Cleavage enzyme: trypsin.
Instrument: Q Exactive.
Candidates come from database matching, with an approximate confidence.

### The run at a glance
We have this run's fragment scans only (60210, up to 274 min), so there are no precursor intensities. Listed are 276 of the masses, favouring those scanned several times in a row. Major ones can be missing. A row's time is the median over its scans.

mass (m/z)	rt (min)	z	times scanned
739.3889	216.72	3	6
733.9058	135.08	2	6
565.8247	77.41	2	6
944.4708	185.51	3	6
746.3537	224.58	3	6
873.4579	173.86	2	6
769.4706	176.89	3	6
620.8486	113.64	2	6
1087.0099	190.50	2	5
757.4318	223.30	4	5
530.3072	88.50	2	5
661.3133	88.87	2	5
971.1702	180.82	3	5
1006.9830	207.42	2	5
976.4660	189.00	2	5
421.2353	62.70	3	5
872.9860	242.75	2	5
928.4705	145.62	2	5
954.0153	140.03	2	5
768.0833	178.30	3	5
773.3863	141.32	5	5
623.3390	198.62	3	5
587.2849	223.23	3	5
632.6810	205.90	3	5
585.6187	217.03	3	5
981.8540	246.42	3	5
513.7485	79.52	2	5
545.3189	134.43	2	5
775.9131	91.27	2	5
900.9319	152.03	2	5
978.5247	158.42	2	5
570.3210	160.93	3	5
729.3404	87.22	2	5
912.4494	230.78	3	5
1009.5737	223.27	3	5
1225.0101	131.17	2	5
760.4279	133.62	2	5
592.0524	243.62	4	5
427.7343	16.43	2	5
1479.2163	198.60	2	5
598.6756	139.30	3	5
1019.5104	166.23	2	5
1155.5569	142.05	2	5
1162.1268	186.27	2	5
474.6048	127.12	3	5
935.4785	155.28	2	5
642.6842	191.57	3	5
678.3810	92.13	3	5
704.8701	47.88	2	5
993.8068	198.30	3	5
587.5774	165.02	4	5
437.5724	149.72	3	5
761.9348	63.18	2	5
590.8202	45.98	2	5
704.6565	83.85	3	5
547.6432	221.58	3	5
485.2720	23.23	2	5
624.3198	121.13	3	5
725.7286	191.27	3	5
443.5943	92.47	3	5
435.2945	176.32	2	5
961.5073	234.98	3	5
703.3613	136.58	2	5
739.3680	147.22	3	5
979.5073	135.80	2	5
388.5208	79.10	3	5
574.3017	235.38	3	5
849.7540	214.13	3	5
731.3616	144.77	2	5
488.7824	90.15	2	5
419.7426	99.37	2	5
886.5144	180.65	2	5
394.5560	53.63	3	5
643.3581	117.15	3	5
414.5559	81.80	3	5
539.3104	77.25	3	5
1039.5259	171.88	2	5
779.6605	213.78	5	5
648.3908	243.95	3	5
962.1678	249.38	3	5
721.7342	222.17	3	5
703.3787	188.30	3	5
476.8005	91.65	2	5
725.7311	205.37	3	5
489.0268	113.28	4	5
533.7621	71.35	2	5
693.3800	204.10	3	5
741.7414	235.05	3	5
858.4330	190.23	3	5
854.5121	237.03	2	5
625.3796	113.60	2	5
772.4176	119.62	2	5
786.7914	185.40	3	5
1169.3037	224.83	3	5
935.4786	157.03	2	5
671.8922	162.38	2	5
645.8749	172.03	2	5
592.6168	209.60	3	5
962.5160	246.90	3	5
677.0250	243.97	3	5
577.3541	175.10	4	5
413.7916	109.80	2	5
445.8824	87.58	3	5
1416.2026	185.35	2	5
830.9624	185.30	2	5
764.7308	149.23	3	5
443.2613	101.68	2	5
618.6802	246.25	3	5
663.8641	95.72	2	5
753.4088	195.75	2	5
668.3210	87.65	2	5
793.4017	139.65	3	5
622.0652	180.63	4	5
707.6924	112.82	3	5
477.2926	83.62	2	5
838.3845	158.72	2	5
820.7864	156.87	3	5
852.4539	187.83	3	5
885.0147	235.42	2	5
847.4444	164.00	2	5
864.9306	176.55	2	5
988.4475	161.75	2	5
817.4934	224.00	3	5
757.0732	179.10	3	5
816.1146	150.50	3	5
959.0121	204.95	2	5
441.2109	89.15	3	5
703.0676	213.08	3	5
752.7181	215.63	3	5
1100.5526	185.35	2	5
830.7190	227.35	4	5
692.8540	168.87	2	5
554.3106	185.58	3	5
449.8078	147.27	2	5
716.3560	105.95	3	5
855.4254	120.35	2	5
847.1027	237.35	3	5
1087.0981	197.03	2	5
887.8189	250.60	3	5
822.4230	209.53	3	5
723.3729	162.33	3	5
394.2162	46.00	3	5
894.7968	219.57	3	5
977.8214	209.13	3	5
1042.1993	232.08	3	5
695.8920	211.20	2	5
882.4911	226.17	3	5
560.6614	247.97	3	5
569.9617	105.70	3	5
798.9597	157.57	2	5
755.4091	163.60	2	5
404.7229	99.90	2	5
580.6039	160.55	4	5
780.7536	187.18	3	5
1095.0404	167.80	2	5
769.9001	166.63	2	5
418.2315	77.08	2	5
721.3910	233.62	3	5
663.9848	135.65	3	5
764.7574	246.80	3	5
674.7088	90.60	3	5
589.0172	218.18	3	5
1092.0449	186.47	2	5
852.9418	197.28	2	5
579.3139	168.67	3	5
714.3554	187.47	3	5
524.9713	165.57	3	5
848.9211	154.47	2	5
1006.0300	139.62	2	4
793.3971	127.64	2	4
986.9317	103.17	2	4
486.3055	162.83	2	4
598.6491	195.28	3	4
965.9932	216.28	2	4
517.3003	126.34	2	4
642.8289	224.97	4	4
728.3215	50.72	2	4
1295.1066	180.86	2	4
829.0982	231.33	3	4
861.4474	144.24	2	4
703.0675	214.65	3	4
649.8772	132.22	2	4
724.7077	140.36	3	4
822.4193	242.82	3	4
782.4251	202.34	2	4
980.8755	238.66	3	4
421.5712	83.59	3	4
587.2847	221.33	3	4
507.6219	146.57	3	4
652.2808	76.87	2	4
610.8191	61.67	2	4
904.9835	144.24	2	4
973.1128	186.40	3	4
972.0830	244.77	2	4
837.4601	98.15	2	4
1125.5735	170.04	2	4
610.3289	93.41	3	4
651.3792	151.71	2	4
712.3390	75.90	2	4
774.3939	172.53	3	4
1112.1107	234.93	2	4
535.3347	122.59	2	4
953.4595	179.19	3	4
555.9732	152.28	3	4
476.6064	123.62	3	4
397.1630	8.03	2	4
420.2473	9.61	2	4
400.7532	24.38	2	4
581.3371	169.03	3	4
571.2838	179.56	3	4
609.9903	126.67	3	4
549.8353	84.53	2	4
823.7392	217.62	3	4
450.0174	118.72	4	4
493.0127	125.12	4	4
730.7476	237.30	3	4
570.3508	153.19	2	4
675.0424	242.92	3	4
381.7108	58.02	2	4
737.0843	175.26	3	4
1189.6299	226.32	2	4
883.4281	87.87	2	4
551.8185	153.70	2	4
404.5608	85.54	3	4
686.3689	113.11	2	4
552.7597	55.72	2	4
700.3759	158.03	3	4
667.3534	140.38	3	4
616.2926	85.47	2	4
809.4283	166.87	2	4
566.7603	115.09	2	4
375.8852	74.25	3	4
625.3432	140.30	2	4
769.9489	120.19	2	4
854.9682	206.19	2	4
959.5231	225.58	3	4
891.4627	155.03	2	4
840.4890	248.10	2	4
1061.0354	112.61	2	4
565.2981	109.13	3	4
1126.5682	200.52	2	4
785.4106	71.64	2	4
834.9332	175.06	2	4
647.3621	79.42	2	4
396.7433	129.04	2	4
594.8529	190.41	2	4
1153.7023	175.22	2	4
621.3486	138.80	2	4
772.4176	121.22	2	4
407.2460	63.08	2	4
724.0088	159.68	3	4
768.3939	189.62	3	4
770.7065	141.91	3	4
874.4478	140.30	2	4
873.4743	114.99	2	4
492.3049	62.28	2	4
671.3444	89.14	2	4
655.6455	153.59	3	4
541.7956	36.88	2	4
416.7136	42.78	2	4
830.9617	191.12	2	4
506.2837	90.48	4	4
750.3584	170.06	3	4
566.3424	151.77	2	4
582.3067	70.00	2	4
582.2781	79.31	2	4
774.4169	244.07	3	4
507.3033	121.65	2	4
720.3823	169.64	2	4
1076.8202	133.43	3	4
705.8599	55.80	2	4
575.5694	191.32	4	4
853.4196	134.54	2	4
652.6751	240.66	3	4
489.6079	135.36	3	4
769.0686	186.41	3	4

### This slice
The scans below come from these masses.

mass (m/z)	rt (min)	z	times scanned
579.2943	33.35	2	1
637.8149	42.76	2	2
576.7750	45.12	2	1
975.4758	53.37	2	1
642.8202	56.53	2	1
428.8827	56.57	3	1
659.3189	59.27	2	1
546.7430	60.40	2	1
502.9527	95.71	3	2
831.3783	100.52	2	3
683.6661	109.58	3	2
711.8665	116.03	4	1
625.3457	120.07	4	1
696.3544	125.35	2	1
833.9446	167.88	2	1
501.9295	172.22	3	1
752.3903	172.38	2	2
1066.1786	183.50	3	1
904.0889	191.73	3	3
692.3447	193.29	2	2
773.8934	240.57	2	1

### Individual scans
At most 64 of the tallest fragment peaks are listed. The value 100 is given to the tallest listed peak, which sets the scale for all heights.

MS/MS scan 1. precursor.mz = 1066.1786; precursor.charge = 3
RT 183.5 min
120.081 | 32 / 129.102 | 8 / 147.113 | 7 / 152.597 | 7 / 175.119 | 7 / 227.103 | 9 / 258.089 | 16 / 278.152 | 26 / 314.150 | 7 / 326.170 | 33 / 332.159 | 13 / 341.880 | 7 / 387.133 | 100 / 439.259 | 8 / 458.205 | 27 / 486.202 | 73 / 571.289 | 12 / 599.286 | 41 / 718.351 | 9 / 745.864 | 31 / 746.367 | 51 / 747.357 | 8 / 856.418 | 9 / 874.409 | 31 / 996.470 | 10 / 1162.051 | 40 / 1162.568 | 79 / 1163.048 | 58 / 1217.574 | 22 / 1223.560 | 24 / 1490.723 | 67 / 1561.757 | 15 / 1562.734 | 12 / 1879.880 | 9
Ions assigned:
- y1 +K, 147.113
- y2 +M, 278.152
- y7, 856.418
- y10 +HET, 1223.560
- y13 +PGI, 1490.723
- y13++, 745.864
- y14 +A, 1561.757
- y18++, 996.470
- y21++ +PSF, 1162.051
- b2 +C(+57.02)P, 258.089
- b3 +E, 387.133
- b4 +V, 486.202
- b5 +L, 599.286
- b7 +FQ, 874.409
- y1-H2O, 129.102
- y22-NH3++, 1217.574
- a4, 458.205
- a5, 571.289
- int(PE), 227.103
- int(PSF-H2O), 314.150
- int(PEV), 326.170
- int(PSF), 332.159
- Imm-F, 120.081
- y13++ iso1, 746.367
Interpretation: C(+57.02)PEVLFQPSFIGMEAPGIHETTYNSIMK (0.90)

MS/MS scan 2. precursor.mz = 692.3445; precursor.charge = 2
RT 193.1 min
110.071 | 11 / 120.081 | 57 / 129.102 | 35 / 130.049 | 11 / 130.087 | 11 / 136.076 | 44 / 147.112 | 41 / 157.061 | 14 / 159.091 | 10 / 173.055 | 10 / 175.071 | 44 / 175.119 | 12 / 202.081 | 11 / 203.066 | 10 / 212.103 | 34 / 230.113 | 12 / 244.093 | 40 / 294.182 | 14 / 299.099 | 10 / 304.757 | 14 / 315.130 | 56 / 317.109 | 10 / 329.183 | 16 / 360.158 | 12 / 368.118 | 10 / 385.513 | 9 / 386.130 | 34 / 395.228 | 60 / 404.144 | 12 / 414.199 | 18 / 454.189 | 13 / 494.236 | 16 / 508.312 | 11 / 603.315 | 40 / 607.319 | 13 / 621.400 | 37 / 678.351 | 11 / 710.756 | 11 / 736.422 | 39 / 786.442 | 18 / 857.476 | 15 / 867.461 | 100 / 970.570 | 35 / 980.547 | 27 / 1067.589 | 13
Ions assigned:
- y1 +K, 147.112
- y2 +F, 294.182
- y3 +T, 395.228
- y4 +L, 508.312
- y5 +L, 621.400
- y6 +D, 736.422
- y7 +M, 867.461
- y8 +L, 980.547
- y9 +S, 1067.589
- b2 +DS, 203.066
- b3 +N, 317.109
- b4 +S, 404.144
- y1-H2O, 129.102
- y1-NH3, 130.087
- b3-H2O, 299.099
- b4-H2O, 386.130
- a2, 175.071
- int(SN), 202.081
- int(LMD), 360.158
- Imm-F, 120.081
Interpretation: DSNSLMDLLTFK (0.99)

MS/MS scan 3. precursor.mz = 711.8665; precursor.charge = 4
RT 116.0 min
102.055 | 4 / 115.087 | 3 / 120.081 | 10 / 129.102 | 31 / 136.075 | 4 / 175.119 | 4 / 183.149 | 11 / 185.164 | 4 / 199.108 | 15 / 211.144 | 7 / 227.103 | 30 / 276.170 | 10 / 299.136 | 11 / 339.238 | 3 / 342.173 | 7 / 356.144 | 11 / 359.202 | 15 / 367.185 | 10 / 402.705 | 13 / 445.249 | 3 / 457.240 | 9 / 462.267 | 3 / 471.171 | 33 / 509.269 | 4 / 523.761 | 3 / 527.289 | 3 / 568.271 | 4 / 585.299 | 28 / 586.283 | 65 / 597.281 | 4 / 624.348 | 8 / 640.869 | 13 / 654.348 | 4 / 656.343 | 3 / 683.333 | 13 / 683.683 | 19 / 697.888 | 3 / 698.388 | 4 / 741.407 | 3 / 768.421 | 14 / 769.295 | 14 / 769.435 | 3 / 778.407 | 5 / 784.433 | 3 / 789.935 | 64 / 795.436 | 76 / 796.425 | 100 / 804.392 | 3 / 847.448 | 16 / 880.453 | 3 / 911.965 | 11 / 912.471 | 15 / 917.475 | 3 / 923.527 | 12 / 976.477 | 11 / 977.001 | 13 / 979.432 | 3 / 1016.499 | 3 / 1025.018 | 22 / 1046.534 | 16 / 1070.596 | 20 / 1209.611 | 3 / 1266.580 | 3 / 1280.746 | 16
Ions assigned:
- y1 +R, 175.119
- y3 +PS, 359.202
- y5 +PE, 585.299
- y6 +I, 698.388
- y7 +P, 795.436
- y8 +K, 923.527
- y8++, 462.267
- y9 +F, 1070.596
- y11 +PI, 1280.746
- y11++, 640.869
- y12++ +N, 697.888
- y13++ +S, 741.407
- y14++ +P, 789.935
- y15++ +D, 847.448
- y16++ +E, 911.965
- y17++ +E, 976.477
- y18++ +P, 1025.018
- y18+++, 683.683
- b5, 457.240
- b6 +E, 586.283
- b7 +P, 683.333
- b7++, 342.173
- b8 +L, 796.425
- b12, 1266.580
- y9-NH3++, 527.289
- b6-H2O, 568.271
- b8-H2O, 778.407
- b19-H2O++, 1016.499
- a8, 768.421
- int(PL-CO), 183.149
- int(EP-CO), 199.108
- int(PL), 211.144
- int(EP), 227.103
- int(FK), 276.170
- int(PSN), 299.136
- int(KPI), 339.238
- int(EEP), 356.144
- int(PEED), 471.171
- int(PSNPI), 509.269
- int(PSNPIF), 656.343
- Imm-E, 102.055
- Imm-F, 120.081
- y16++ iso1, 912.471
Interpretation: KAAGEEPLPEEDPSNPIFKPIPEPSR (0.99)

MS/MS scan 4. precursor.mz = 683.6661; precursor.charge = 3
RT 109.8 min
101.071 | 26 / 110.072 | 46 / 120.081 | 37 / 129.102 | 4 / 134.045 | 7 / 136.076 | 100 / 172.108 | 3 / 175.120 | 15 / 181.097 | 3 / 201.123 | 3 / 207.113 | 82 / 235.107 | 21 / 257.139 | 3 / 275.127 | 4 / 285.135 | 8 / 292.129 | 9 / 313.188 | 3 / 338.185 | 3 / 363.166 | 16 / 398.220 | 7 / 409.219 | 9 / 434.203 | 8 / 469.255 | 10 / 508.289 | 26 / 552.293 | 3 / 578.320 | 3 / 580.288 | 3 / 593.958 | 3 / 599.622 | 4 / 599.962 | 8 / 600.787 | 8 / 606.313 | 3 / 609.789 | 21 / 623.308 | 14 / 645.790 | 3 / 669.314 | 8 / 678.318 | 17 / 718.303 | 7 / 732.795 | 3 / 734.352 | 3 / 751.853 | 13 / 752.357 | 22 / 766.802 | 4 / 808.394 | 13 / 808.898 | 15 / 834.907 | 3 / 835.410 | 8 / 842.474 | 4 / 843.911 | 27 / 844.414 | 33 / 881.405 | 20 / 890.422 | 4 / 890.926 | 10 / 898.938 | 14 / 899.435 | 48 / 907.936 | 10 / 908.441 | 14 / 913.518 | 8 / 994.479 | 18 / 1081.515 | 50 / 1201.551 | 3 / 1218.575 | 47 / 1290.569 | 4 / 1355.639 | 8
Ions assigned:
- y1 +R, 175.120
- y2 +Y, 338.185
- y3 +A, 409.219
- y4 +V, 508.289
- y5 +D, 623.308
- y6 +E, 752.357
- y7 +E, 881.405
- y8 +L, 994.479
- y9 +S, 1081.515
- y10 +H, 1218.575
- y10++, 609.789
- y11 +H, 1355.639
- y11++, 678.318
- y12++ +F, 751.853
- y13++ +L, 808.394
- y14++ +A, 843.911
- y15++ +Q, 907.936
- b2 +AY, 235.107
- b3 +Q, 363.166
- b4 +A, 434.203
- y6-H2O, 734.352
- y10-NH3, 1201.551
- y10-H2O++, 600.787
- y11-H2O++, 669.314
- y14-H2O++, 834.907
- y14-NH3++, 835.410
- y15-H2O++, 898.938
- y15-NH3++, 899.435
- a2, 207.113
- int(SL), 201.123
- int(FH-CO), 257.139
- int(HH), 275.127
- int(FH), 285.135
- int(YQ), 292.129
- int(QAL), 313.188
- int(LFH), 398.220
- int(ALFH), 469.255
- Imm-Q, 101.071
- Imm-H, 110.072
- Imm-F, 120.081
- Imm-Y, 136.076
- y13++ iso1, 808.898
- y14++ iso1, 844.414
- y15++ iso1, 908.441
Interpretation: AYQALFHHSLEEDVAYR (0.99)

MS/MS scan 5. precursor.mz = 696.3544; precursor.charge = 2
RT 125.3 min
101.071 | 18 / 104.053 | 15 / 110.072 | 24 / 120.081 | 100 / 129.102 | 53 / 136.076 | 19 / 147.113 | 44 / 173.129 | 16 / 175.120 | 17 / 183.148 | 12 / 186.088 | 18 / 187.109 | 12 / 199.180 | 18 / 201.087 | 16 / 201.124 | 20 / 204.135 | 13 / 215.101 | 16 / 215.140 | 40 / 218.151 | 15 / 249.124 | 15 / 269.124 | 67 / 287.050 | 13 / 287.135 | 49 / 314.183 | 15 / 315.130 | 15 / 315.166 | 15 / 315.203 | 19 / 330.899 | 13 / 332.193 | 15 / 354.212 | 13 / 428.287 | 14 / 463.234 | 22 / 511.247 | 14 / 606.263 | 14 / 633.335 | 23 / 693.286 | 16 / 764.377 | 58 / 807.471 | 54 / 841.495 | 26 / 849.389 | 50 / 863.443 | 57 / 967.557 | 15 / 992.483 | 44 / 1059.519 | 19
Ions assigned:
- y1 +K, 147.113
- y2 +G, 204.135
- y3 +Q, 332.193
- y4 +M, 463.234
- y6 +GL, 633.335
- y7 +M, 764.377
- y8 +V, 863.443
- y9 +E, 992.483
- b3 +AGG, 186.088
- b4 +T, 287.135
- y1-H2O, 129.102
- y2-NH3, 187.109
- y3-H2O, 314.183
- y3-NH3, 315.166
- b4-H2O, 269.124
- b6-H2O, 511.247
- a2, 101.071
- int(TI), 215.140
- Imm-M, 104.053
Interpretation: AGGTIEVMGLMQGK (0.99)

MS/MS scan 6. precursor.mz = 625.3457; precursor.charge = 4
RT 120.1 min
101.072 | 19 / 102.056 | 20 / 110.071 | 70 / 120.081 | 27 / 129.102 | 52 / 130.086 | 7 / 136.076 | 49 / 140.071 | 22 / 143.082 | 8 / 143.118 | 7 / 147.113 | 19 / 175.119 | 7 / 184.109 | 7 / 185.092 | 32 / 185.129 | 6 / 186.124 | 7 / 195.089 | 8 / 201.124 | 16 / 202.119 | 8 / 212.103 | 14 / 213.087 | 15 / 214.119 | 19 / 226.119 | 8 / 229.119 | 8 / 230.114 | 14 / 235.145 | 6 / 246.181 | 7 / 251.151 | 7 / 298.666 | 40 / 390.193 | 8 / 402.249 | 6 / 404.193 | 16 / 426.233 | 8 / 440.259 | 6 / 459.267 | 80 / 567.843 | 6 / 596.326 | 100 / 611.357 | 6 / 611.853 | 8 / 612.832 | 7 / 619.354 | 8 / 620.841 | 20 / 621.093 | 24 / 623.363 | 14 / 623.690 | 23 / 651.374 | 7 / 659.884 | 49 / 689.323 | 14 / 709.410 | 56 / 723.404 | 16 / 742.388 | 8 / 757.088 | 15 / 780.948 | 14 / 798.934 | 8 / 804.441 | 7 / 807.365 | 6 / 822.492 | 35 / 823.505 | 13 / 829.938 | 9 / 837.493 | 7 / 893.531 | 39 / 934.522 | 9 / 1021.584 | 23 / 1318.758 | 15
Ions assigned:
- y1 +R, 175.119
- y3 +LN, 402.249
- y4 +G, 459.267
- y5 +H, 596.326
- y5++, 298.666
- y6 +I, 709.410
- y7 +L, 822.492
- y8 +A, 893.531
- y9 +Q, 1021.584
- y10++ +I, 567.843
- y11++ +S, 611.357
- y12 +P, 1318.758
- y12++, 659.884
- y12+++, 440.259
- y14++ +NK, 780.948
- y15++ +L, 837.493
- y17++ +GH, 934.522
- y17+++, 623.363
- y20+++ +SNV, 723.404
- y21+++ +T, 757.088
- b2 +QT, 230.114
- y12-NH3++, 651.374
- b2-H2O, 212.103
- b2-NH3, 213.087
- b8-H2O, 807.365
- b8-H2O++, 404.193
- b16-H2O++, 829.938
- a1, 101.072
- a2, 202.119
- p-H2O++++, 620.841
- p-NH3++++, 621.093
- int(PS), 185.092
- int(AL), 185.129
- int(NV-CO), 186.124
- int(GH), 195.089
- int(SI), 201.124
- int(NV), 214.119
- int(HL), 251.151
- int(PSIQ), 426.233
- Imm-H, 110.071
Interpretation: QTTSNVGHLNKPSIQALIHGLNR (0.99)

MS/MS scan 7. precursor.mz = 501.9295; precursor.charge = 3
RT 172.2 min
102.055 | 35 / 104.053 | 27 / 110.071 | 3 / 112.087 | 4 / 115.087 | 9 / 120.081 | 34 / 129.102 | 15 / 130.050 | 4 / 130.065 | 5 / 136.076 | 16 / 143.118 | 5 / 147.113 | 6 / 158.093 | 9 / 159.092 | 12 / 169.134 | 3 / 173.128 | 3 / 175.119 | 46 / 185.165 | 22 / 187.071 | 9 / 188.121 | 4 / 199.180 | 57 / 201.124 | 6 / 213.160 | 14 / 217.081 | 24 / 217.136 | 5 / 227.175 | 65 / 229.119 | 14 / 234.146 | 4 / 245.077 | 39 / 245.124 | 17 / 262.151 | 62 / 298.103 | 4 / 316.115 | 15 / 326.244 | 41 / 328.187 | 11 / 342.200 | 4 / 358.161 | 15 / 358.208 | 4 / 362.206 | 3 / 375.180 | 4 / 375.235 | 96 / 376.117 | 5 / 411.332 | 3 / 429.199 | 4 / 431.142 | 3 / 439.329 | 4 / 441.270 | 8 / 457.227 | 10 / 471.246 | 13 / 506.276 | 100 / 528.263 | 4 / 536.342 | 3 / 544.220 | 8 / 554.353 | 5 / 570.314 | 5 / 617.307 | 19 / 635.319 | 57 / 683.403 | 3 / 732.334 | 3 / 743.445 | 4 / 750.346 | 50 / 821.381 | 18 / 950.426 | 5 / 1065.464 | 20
Ions assigned:
- y1 +R, 175.119
- y2 +S, 262.151
- y3 +L, 375.235
- y3++, 188.121
- y4 +M, 506.276
- y5 +E, 635.319
- y6 +D, 750.346
- y7 +A, 821.381
- y8 +E, 950.426
- b2 +LL, 227.175
- b3 +V, 326.244
- b4 +L, 439.329
- b5 +D, 554.353
- b6 +E, 683.403
- y1-NH3, 158.093
- y2-NH3, 245.124
- y3-NH3, 358.208
- y5-H2O, 617.307
- y6-H2O, 732.334
- b5-H2O, 536.342
- a2, 199.180
- a4, 411.332
- int(LS-CO), 173.128
- int(LV-CO), 185.165
- int(AD), 187.071
- int(LS), 201.124
- int(LV), 213.160
- int(DE-CO), 217.081
- int(LD), 229.119
- int(DE), 245.077
- int(DEA-H2O), 298.103
- int(DEA), 316.115
- int(VLD), 328.187
- int(LDE), 358.161
- int(DEM), 376.117
- int(LDEA), 429.199
- int(DEAD), 431.142
- int(LVLD), 441.270
- int(VLDE), 457.227
- Imm-E, 102.055
- Imm-M, 104.053
- Imm-R-NH3, 112.087
Interpretation: LLVLDEADEMLSR (0.99)

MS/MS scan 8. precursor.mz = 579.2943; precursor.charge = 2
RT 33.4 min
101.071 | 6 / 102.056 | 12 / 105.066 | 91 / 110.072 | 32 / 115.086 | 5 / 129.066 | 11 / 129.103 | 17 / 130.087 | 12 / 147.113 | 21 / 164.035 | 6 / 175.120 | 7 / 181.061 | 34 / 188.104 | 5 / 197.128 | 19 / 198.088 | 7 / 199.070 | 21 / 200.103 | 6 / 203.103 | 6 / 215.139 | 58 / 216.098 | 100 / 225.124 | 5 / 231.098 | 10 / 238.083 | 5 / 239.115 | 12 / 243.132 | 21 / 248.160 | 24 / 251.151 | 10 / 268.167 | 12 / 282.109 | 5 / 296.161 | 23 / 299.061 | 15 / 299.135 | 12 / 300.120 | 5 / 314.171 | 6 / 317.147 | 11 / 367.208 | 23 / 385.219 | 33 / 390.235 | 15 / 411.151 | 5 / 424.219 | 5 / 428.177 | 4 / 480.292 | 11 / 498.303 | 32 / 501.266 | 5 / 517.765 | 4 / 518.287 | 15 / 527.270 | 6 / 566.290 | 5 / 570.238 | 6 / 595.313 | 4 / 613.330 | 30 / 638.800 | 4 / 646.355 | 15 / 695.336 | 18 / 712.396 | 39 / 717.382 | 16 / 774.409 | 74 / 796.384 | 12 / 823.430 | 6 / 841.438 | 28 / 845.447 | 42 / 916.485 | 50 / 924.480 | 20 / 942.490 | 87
Ions assigned:
- y1 +K, 147.113
- y2 +T, 248.160
- y3 +H, 385.219
- y4 +L, 498.303
- y5 +D, 613.330
- y6 +V, 712.396
- y7 +E, 841.438
- y8 +T, 942.490
- b2 +SQ, 216.098
- b3 +T, 317.147
- y1-H2O, 129.103
- y1-NH3, 130.087
- y3-H2O, 367.208
- y4-H2O, 480.292
- y7-H2O, 823.430
- y8-H2O, 924.480
- b2-H2O, 198.088
- b2-NH3, 199.070
- b3-H2O, 299.135
- b3-NH3, 300.120
- b4-H2O, 428.177
- a2, 188.104
- int(TE-CO), 203.103
- int(TE), 231.098
- int(HT), 239.115
- int(LH), 251.151
- Imm-Q, 101.071
- Imm-E, 102.056
- Imm-H, 110.072
Interpretation: SQTEVDLHTK (0.99)

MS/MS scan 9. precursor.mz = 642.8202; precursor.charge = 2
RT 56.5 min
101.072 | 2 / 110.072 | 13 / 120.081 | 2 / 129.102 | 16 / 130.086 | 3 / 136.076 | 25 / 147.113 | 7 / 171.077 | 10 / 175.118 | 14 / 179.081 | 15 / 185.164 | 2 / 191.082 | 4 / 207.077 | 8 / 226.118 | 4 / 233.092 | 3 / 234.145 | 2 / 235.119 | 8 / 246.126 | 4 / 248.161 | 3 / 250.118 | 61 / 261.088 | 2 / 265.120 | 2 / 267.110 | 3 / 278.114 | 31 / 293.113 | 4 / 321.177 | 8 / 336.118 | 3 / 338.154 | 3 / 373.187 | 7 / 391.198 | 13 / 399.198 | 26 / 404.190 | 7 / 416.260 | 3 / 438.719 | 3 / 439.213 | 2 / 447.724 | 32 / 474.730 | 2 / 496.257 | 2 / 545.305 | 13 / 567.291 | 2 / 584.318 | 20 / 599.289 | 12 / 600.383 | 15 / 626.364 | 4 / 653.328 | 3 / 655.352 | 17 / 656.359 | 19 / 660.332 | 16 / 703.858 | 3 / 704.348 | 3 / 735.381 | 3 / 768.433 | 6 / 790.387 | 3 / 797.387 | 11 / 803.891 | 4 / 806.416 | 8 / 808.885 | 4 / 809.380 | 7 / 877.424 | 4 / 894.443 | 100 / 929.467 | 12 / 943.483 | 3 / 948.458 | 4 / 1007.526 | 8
Ions assigned:
- y1 +R, 175.118
- y3 +QL, 416.260
- y4 +E, 545.305
- y5 +D, 660.332
- y6 +H, 797.387
- y6++, 399.198
- y7 +P, 894.443
- y7++, 447.724
- y8 +L, 1007.526
- b2 +NY, 278.114
- b3 +L, 391.198
- y7-NH3, 877.424
- y7-H2O++, 438.719
- y7-NH3++, 439.213
- b2-NH3, 261.088
- b3-H2O, 373.187
- a2, 250.118
- int(PH), 235.119
- Imm-Q, 101.072
- Imm-H, 110.072
- Imm-Y, 136.076
Interpretation: NYLPHDEQLR (0.99)

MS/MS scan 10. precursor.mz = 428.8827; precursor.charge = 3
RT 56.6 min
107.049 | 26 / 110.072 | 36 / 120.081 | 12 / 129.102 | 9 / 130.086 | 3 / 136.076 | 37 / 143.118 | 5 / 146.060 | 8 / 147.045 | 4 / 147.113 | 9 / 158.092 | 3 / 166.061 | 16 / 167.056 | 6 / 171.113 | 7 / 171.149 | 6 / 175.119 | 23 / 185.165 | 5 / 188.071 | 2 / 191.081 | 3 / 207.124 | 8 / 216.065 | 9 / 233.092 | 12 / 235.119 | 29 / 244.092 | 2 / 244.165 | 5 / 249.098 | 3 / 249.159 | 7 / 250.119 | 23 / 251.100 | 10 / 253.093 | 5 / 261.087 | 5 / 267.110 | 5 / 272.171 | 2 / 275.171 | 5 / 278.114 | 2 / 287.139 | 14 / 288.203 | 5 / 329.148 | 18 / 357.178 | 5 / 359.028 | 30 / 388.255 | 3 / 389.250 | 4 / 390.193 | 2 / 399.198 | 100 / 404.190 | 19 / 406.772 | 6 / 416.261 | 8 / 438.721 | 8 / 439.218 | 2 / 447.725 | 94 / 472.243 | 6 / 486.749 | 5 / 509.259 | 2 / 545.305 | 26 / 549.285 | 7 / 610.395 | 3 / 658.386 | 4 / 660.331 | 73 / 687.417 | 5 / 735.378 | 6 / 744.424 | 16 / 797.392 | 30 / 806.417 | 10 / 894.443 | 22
The same neutral mass as scan 9, in a different charge state and at about the same time. Shared peaks include scan 9's y1, y3, y4, y5, y6, y6++, y7 and y7++.
Ions assigned:
- y1 +R, 175.119
- y2 +L, 288.203
- y3 +Q, 416.261
- y4 +E, 545.305
- y5 +D, 660.331
- y6 +H, 797.392
- y6++, 399.198
- y7 +P, 894.443
- y7++, 447.725
- b2 +NY, 278.114
- y1-NH3, 158.092
- y6-H2O++, 390.193
- y7-H2O++, 438.721
- b2-NH3, 261.087
- a2, 250.119
- int(PH-CO), 207.124
- int(PH), 235.119
- int(HD), 253.093
- Imm-H, 110.072
- Imm-Y, 136.076
Interpretation: NYLPHDEQLR (0.99)

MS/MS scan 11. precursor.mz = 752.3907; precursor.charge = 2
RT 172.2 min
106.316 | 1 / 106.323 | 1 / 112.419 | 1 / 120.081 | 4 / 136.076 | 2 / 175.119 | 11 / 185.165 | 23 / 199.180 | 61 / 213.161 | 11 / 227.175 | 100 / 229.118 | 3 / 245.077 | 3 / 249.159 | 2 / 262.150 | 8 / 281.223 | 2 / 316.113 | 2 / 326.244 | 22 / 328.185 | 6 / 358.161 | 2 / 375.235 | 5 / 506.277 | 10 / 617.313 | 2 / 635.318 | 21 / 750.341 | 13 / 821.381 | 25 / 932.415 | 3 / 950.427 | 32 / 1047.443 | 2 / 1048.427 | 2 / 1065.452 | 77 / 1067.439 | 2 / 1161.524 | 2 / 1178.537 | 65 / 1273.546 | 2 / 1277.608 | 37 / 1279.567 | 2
Same neutral mass as scan 7, in a different charge state and at about the same time. Shared peaks include that scan's y1, y2, y3, y4, y5, y6, y7 and y8.
Ions assigned:
- y1 +R, 175.119
- y2 +S, 262.150
- y3 +L, 375.235
- y4 +M, 506.277
- y5 +E, 635.318
- y6 +D, 750.341
- y7 +A, 821.381
- y8 +E, 950.427
- y9 +D, 1065.452
- y10 +L, 1178.537
- y11 +V, 1277.608
- b2 +LL, 227.175
- b3 +V, 326.244
- y5-H2O, 617.313
- y8-H2O, 932.415
- y9-H2O, 1047.443
- y9-NH3, 1048.427
- a2, 199.180
- int(LV-CO), 185.165
- int(LV), 213.161
- int(LD), 229.118
- int(DE), 245.077
- int(DEA), 316.113
- int(VLD), 328.185
- int(LDE), 358.161
Interpretation: LLVLDEADEMLSR (0.99)

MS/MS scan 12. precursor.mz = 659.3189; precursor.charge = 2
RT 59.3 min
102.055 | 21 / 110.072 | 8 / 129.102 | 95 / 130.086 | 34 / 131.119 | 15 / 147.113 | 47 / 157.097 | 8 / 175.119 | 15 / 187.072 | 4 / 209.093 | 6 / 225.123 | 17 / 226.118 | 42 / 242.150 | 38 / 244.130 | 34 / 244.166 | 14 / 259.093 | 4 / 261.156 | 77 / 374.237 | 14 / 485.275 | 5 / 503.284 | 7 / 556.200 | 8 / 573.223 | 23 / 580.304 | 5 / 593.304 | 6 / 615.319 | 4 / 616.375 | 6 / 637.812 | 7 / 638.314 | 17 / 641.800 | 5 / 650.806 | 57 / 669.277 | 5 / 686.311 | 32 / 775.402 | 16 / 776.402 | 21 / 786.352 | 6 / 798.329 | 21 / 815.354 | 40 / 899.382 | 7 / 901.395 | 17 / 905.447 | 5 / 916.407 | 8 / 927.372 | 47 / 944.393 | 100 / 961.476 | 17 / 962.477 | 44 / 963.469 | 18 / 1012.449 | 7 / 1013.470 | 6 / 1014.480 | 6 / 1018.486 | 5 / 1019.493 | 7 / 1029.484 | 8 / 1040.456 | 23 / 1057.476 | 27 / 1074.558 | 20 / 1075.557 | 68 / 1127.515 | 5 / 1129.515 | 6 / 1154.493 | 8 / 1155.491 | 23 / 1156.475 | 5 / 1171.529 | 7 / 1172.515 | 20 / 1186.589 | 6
Ions assigned:
- y1 +K, 147.113
- y2 +N, 261.156
- y3 +I, 374.237
- y4 +E, 503.284
- y9++, 580.304
- b4, 573.223
- b5 +I, 686.311
- b6 +E, 815.354
- b7 +E, 944.393
- b8 +I, 1057.476
- b9 +N, 1171.529
- y1-H2O, 129.102
- y1-NH3, 130.086
- y2-NH3, 244.130
- y4-H2O, 485.275
- b4-NH3, 556.200
- b5-NH3, 669.277
- b6-NH3, 798.329
- b7-NH3, 927.372
- b8-NH3, 1040.456
- b9-NH3, 1154.493
- a7, 916.407
- a8, 1029.484
- p-NH3++, 650.806
- int(EE), 259.093
- Imm-E, 102.055
Interpretation: (+43.01)-DREEIEEINK (0.80)

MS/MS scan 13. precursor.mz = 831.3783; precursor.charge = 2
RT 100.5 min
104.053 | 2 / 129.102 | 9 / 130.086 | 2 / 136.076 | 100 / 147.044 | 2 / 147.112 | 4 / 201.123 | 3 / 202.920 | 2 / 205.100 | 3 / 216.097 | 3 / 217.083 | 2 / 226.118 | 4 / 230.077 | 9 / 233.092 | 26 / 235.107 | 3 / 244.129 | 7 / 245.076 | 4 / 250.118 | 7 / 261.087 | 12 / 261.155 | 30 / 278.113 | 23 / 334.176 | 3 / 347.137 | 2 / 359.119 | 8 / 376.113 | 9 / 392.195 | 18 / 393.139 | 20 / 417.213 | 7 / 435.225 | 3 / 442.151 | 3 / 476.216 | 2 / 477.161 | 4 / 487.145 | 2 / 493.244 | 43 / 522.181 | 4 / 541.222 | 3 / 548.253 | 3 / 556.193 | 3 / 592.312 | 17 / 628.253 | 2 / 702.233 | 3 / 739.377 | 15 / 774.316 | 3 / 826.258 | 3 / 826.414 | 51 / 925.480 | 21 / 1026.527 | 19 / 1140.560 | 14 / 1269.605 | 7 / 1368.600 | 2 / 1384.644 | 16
Ions assigned:
- y1 +K, 147.112
- y2 +N, 261.155
- y3 +M, 392.195
- y4 +T, 493.244
- y5 +V, 592.312
- y6 +F, 739.377
- y7 +S, 826.414
- y8 +V, 925.480
- y9 +T, 1026.527
- y10 +N, 1140.560
- y11 +E, 1269.605
- y12 +D, 1384.644
- b2 +YN, 278.113
- b3 +D, 393.139
- b4 +E, 522.181
- y1-H2O, 129.102
- y1-NH3, 130.086
- y2-NH3, 244.129
- y4-NH3, 476.216
- b2-NH3, 261.087
- b3-NH3, 376.113
- a2, 250.118
- int(TV), 201.123
- int(NT), 216.097
- int(DE-CO), 217.083
- int(ND), 230.077
- int(SF), 235.107
- int(DE), 245.076
- int(VSF), 334.176
- int(TMN), 347.137
- int(NDE), 359.119
- int(TVSF), 435.225
- Imm-M, 104.053
- Imm-Y, 136.076
Interpretation: YNDENTVSFVTMNK (0.99)

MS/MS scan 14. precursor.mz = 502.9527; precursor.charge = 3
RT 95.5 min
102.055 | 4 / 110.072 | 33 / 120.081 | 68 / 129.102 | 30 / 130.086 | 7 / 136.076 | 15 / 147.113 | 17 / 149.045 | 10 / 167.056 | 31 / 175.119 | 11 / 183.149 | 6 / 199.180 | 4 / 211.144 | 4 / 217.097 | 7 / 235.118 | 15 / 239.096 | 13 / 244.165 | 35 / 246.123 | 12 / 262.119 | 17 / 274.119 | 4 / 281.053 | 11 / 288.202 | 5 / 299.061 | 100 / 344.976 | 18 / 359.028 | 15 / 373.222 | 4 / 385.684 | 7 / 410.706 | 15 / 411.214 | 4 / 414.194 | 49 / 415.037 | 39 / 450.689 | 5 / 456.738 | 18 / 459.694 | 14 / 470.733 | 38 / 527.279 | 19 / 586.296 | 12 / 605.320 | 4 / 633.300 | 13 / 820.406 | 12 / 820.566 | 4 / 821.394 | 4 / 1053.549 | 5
Ions assigned:
- y1 +K, 147.113
- y2 +P, 244.165
- b5, 633.300
- b6++ +H, 385.684
- b7++ +G, 414.194
- b8++ +L, 470.733
- b9 +L, 1053.549
- b9++, 527.279
- y1-H2O, 129.102
- y1-NH3, 130.086
- Imm-E, 102.055
- Imm-H, 110.072
- Imm-F, 120.081
Interpretation: REAFEHGLLPIPK (0.99)

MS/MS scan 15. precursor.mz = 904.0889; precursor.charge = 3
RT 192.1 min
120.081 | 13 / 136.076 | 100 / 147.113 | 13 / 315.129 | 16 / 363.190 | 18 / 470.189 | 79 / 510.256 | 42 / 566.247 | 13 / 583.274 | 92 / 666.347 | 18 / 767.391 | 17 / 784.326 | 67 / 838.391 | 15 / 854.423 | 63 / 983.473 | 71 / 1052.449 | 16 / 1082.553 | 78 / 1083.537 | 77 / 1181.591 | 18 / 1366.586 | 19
Ions assigned:
- y1 +K, 147.113
- y3 +TD, 363.190
- y4 +F, 510.256
- y6 +GV, 666.347
- y7 +T, 767.391
- y8 +S, 854.423
- y9 +E, 983.473
- y10 +V, 1082.553
- y11 +V, 1181.591
- b9, 1052.449
- b13, 1366.586
- int(AGAD), 315.129
- Imm-F, 120.081
- Imm-Y, 136.076
Interpretation: NPEDIPWAEAGADYVVESTGVFTDK (0.90)

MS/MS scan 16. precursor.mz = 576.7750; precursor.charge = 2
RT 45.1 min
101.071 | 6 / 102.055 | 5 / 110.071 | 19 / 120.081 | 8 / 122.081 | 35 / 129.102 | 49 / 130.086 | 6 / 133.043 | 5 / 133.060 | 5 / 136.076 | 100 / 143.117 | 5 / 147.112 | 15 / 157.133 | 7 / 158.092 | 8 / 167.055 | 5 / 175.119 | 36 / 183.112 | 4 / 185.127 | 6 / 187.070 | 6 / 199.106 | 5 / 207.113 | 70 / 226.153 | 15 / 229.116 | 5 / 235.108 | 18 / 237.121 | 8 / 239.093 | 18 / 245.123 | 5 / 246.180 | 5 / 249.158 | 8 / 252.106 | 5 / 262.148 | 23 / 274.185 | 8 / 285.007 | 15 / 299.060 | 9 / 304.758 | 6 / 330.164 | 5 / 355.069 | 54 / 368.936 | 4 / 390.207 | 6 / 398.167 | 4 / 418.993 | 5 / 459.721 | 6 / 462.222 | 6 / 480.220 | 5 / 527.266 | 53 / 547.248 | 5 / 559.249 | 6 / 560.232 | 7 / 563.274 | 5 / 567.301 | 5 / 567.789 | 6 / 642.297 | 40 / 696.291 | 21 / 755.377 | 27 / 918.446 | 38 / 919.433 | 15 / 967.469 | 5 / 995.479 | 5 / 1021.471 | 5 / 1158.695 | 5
Ions assigned:
- y1 +R, 175.119
- y3 +NT, 390.207
- y4 +H, 527.266
- y5 +D, 642.297
- y6 +I, 755.377
- y7 +Y, 918.446
- y7++, 459.721
- b2 +SF, 235.108
- b3 +Y, 398.167
- y1-NH3, 158.092
- a2, 207.113
- int(ID), 229.116
- int(HN), 252.106
- int(IDHN), 480.220
- Imm-H, 110.071
- Imm-F, 120.081
- Imm-Y, 136.076
Interpretation: SFYIDHNTR (0.99)

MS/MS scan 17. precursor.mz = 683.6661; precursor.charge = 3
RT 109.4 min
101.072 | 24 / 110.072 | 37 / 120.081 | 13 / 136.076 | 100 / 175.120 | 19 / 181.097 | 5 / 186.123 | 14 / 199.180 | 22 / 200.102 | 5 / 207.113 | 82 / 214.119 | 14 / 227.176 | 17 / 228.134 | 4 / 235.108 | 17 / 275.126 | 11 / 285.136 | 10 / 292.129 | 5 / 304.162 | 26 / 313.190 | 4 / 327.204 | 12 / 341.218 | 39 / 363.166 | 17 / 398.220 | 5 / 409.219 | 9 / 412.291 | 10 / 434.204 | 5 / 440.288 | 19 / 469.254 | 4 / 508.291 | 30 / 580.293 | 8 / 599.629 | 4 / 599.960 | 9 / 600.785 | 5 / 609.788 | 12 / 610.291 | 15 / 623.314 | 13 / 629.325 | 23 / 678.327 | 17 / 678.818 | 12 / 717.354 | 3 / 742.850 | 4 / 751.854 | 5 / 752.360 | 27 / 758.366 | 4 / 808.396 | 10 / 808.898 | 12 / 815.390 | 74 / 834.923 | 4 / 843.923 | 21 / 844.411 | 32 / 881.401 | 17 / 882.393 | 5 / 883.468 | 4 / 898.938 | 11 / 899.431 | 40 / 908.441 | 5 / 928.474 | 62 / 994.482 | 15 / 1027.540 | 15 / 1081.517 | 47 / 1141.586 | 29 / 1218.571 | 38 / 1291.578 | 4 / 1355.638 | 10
The same precursor as scan 4 and at about the same time. The peaks in common include that scan's y9, y10, y10++, y11, y11++, y12++, y13++ and y14++.
Ions assigned:
- y1 +R, 175.120
- y3 +AY, 409.219
- y4 +V, 508.291
- y5 +D, 623.314
- y6 +E, 752.360
- y7 +E, 881.401
- y8 +L, 994.482
- y9 +S, 1081.517
- y10 +H, 1218.571
- y10++, 609.788
- y11 +H, 1355.638
- y11++, 678.327
- y12++ +F, 751.854
- y13++ +L, 808.396
- y14++ +A, 843.923
- b2 +AY, 235.108
- b3 +Q, 363.166
- b4 +A, 434.204
- y10-H2O++, 600.785
- y12-H2O++, 742.850
- y15-H2O++, 898.938
- y15-NH3++, 899.431
- a2, 207.113
- int(QA), 200.102
- int(HH), 275.126
- int(FH), 285.136
- int(YQ), 292.129
- int(LFH), 398.220
- int(ALFH), 469.254
- Imm-Q, 101.072
- Imm-H, 110.072
- Imm-F, 120.081
- Imm-Y, 136.076
- y10++ iso1, 610.291
- y13++ iso1, 808.898
Interpretation: AYQALFHHSLEEDVAYR (0.99)

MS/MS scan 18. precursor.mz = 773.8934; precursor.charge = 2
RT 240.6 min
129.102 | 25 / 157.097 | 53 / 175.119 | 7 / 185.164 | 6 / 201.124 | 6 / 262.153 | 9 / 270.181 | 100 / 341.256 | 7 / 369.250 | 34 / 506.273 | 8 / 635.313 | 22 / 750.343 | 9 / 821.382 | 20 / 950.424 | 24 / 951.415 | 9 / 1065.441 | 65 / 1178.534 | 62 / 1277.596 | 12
Compared with scan 11, the neutral mass is about 43.01 Da heavier. Shared peaks include that scan's y4, y5, y6, y7, y8, y9, y10 and y11. Moved by the same mass: that scan's b2 to 270.181, b3 to 369.250.
Ions assigned:
- y1 +R, 175.119
- y2 +S, 262.153
- y4 +ML, 506.273
- y5 +E, 635.313
- y6 +D, 750.343
- y7 +A, 821.382
- y8 +E, 950.424
- y9 +D, 1065.441
- y10 +L, 1178.534
- y11 +V, 1277.596
- b1 +(+43.01)-L, 157.097
- b2 +L, 270.181
- b3 +V, 369.250
- a1, 129.102
- a3, 341.256
- int(LS), 201.124
Interpretation: (+43.01)-LLVLDEADEMLSR (0.90)

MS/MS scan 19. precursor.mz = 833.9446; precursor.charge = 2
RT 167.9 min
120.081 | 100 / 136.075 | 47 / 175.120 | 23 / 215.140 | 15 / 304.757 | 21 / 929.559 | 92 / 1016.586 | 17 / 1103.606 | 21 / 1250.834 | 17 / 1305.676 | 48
Ions assigned:
- y1 +R, 175.120
- y8, 929.559
- y9 +S, 1016.586
- y10 +S, 1103.606
- y12 +DS, 1305.676
- b2 +LT, 215.140
- Imm-F, 120.081
Interpretation: LTFDSSSPNGILLFR (0.90)

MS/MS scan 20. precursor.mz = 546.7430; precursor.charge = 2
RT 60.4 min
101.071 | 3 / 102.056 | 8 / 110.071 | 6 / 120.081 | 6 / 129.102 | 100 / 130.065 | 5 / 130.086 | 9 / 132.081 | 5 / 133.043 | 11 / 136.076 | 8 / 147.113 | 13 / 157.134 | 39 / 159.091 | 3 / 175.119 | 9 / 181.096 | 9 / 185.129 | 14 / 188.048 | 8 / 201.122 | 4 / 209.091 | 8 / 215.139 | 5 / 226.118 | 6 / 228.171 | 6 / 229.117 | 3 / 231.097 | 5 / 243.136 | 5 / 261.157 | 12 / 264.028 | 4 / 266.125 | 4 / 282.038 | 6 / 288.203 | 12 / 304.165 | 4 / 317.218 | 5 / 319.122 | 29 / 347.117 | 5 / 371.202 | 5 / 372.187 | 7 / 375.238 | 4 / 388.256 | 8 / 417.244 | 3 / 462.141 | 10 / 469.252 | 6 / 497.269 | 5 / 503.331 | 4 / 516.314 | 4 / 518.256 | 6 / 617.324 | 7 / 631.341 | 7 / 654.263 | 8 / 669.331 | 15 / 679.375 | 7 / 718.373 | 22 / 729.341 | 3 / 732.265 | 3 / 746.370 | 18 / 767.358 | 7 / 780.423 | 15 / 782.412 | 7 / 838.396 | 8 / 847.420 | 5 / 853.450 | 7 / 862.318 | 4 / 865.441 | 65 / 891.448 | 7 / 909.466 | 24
Ions assigned:
- y1 +K, 147.113
- y2 +N, 261.157
- y4 +EQ, 518.256
- y5 +L, 631.341
- y6 +D, 746.370
- b2 +C(+57.02)W, 347.117
- b3 +D, 462.141
- y1-H2O, 129.102
- y1-NH3, 130.086
- y3-H2O, 371.202
- y3-NH3, 372.187
- y6-NH3, 729.341
- a1, 133.043
- a2, 319.122
- Imm-Q, 101.071
- Imm-E, 102.056
- Imm-W, 159.091
Interpretation: C(+57.02)WDLEQNK (0.99)

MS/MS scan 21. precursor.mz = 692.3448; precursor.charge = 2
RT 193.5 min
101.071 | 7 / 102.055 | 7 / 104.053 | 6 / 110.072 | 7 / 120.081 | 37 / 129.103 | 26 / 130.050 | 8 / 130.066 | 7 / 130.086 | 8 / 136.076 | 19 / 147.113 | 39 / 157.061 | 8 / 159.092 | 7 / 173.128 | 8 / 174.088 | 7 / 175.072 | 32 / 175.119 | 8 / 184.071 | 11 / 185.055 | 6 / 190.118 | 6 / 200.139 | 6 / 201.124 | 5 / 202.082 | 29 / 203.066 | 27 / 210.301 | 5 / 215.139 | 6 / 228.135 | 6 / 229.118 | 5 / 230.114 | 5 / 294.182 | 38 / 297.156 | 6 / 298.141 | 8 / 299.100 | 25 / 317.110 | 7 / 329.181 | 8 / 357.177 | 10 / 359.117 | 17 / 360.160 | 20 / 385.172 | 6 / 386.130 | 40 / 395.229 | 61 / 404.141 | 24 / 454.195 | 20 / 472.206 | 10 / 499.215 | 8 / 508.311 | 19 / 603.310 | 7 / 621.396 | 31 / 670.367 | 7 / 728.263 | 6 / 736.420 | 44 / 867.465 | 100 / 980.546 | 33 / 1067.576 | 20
The same precursor as scan 2 and at about the same time. The peaks in common include scan 2's y2, y3, y4, y5, y6, y7, y8 and y9.
Ions assigned:
- y1 +K, 147.113
- y2 +F, 294.182
- y3 +T, 395.229
- y4 +L, 508.311
- y5 +L, 621.396
- y6 +D, 736.420
- y7 +M, 867.465
- y8 +L, 980.546
- y9 +S, 1067.576
- b2 +DS, 203.066
- b3 +N, 317.110
- b4 +S, 404.141
- y1-H2O, 129.103
- y1-NH3, 130.086
- b2-H2O, 185.055
- b3-H2O, 299.100
- b4-H2O, 386.130
- b5-H2O, 499.215
- a2, 175.072
- int(SL-CO), 173.128
- int(SN-CO), 174.088
- int(SN-H2O), 184.071
- int(SL), 201.124
- int(SN), 202.082
- int(LT), 215.139
- int(DL), 229.118
- int(LMD), 360.160
- Imm-M, 104.053
- Imm-F, 120.081
Interpretation: DSNSLMDLLTFK (0.99)

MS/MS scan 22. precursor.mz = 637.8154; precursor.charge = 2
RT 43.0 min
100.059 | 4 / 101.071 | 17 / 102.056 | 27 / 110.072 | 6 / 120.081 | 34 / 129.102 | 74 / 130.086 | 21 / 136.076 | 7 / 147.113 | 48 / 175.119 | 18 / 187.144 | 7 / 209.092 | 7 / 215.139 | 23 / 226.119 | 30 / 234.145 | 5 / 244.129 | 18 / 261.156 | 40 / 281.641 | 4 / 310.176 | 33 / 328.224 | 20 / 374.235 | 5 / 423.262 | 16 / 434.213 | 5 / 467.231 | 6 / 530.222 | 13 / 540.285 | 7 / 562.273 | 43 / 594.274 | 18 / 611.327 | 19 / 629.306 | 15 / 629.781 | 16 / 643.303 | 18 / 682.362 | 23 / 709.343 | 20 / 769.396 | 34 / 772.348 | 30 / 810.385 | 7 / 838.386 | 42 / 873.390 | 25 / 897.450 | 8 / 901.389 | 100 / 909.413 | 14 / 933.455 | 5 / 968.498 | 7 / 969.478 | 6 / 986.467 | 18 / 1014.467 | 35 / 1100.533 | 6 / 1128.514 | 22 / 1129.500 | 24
Ions assigned:
- y1 +K, 147.113
- y2 +N, 261.156
- y3 +I, 374.235
- b4, 530.222
- b5 +I, 643.303
- b6 +E, 772.348
- b7 +E, 901.389
- b8 +I, 1014.467
- b9 +N, 1128.514
- y1-H2O, 129.102
- y1-NH3, 130.086
- y2-NH3, 244.129
- y8-NH3, 986.467
- a7, 873.390
- p-NH3++, 629.306
- Imm-E, 102.056
Interpretation: DREEIEEINK (0.95)

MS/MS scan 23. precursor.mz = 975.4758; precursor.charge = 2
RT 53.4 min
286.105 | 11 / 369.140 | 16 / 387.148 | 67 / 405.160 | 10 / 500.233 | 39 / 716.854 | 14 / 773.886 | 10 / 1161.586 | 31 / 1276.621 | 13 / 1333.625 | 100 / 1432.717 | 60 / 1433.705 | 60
Ions assigned: no ion series assigned
Interpretation: unidentified

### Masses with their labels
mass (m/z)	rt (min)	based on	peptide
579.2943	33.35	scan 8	SQTEVDLHTK
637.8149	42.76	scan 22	DREEIEEINK
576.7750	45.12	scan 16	SFYIDHNTR
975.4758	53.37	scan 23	unlabelled
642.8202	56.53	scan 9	NYLPHDEQLR
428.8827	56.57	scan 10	NYLPHDEQLR
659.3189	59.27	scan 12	(+43.01)-DREEIEEINK (uncertain)
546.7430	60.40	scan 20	C(+57.02)WDLEQNK
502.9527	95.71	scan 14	REAFEHGLLPIPK
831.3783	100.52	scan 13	YNDENTVSFVTMNK
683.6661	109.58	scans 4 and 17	AYQALFHHSLEEDVAYR
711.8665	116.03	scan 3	KAAGEEPLPEEDPSNPIFKPIPEPSR
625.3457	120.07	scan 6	QTTSNVGHLNKPSIQALIHGLNR
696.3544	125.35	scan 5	AGGTIEVMGLMQGK
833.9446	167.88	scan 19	LTFDSSSPNGILLFR
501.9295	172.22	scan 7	LLVLDEADEMLSR
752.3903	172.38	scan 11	LLVLDEADEMLSR
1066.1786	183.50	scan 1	C(+57.02)PEVLFQPSFIGMEAPGIHETTYNSIMK
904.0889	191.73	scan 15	NPEDIPWAEAGADYVVESTGVFTDK
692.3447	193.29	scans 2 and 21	DSNSLMDLLTFK
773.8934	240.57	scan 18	(+43.01)-LLVLDEADEMLSR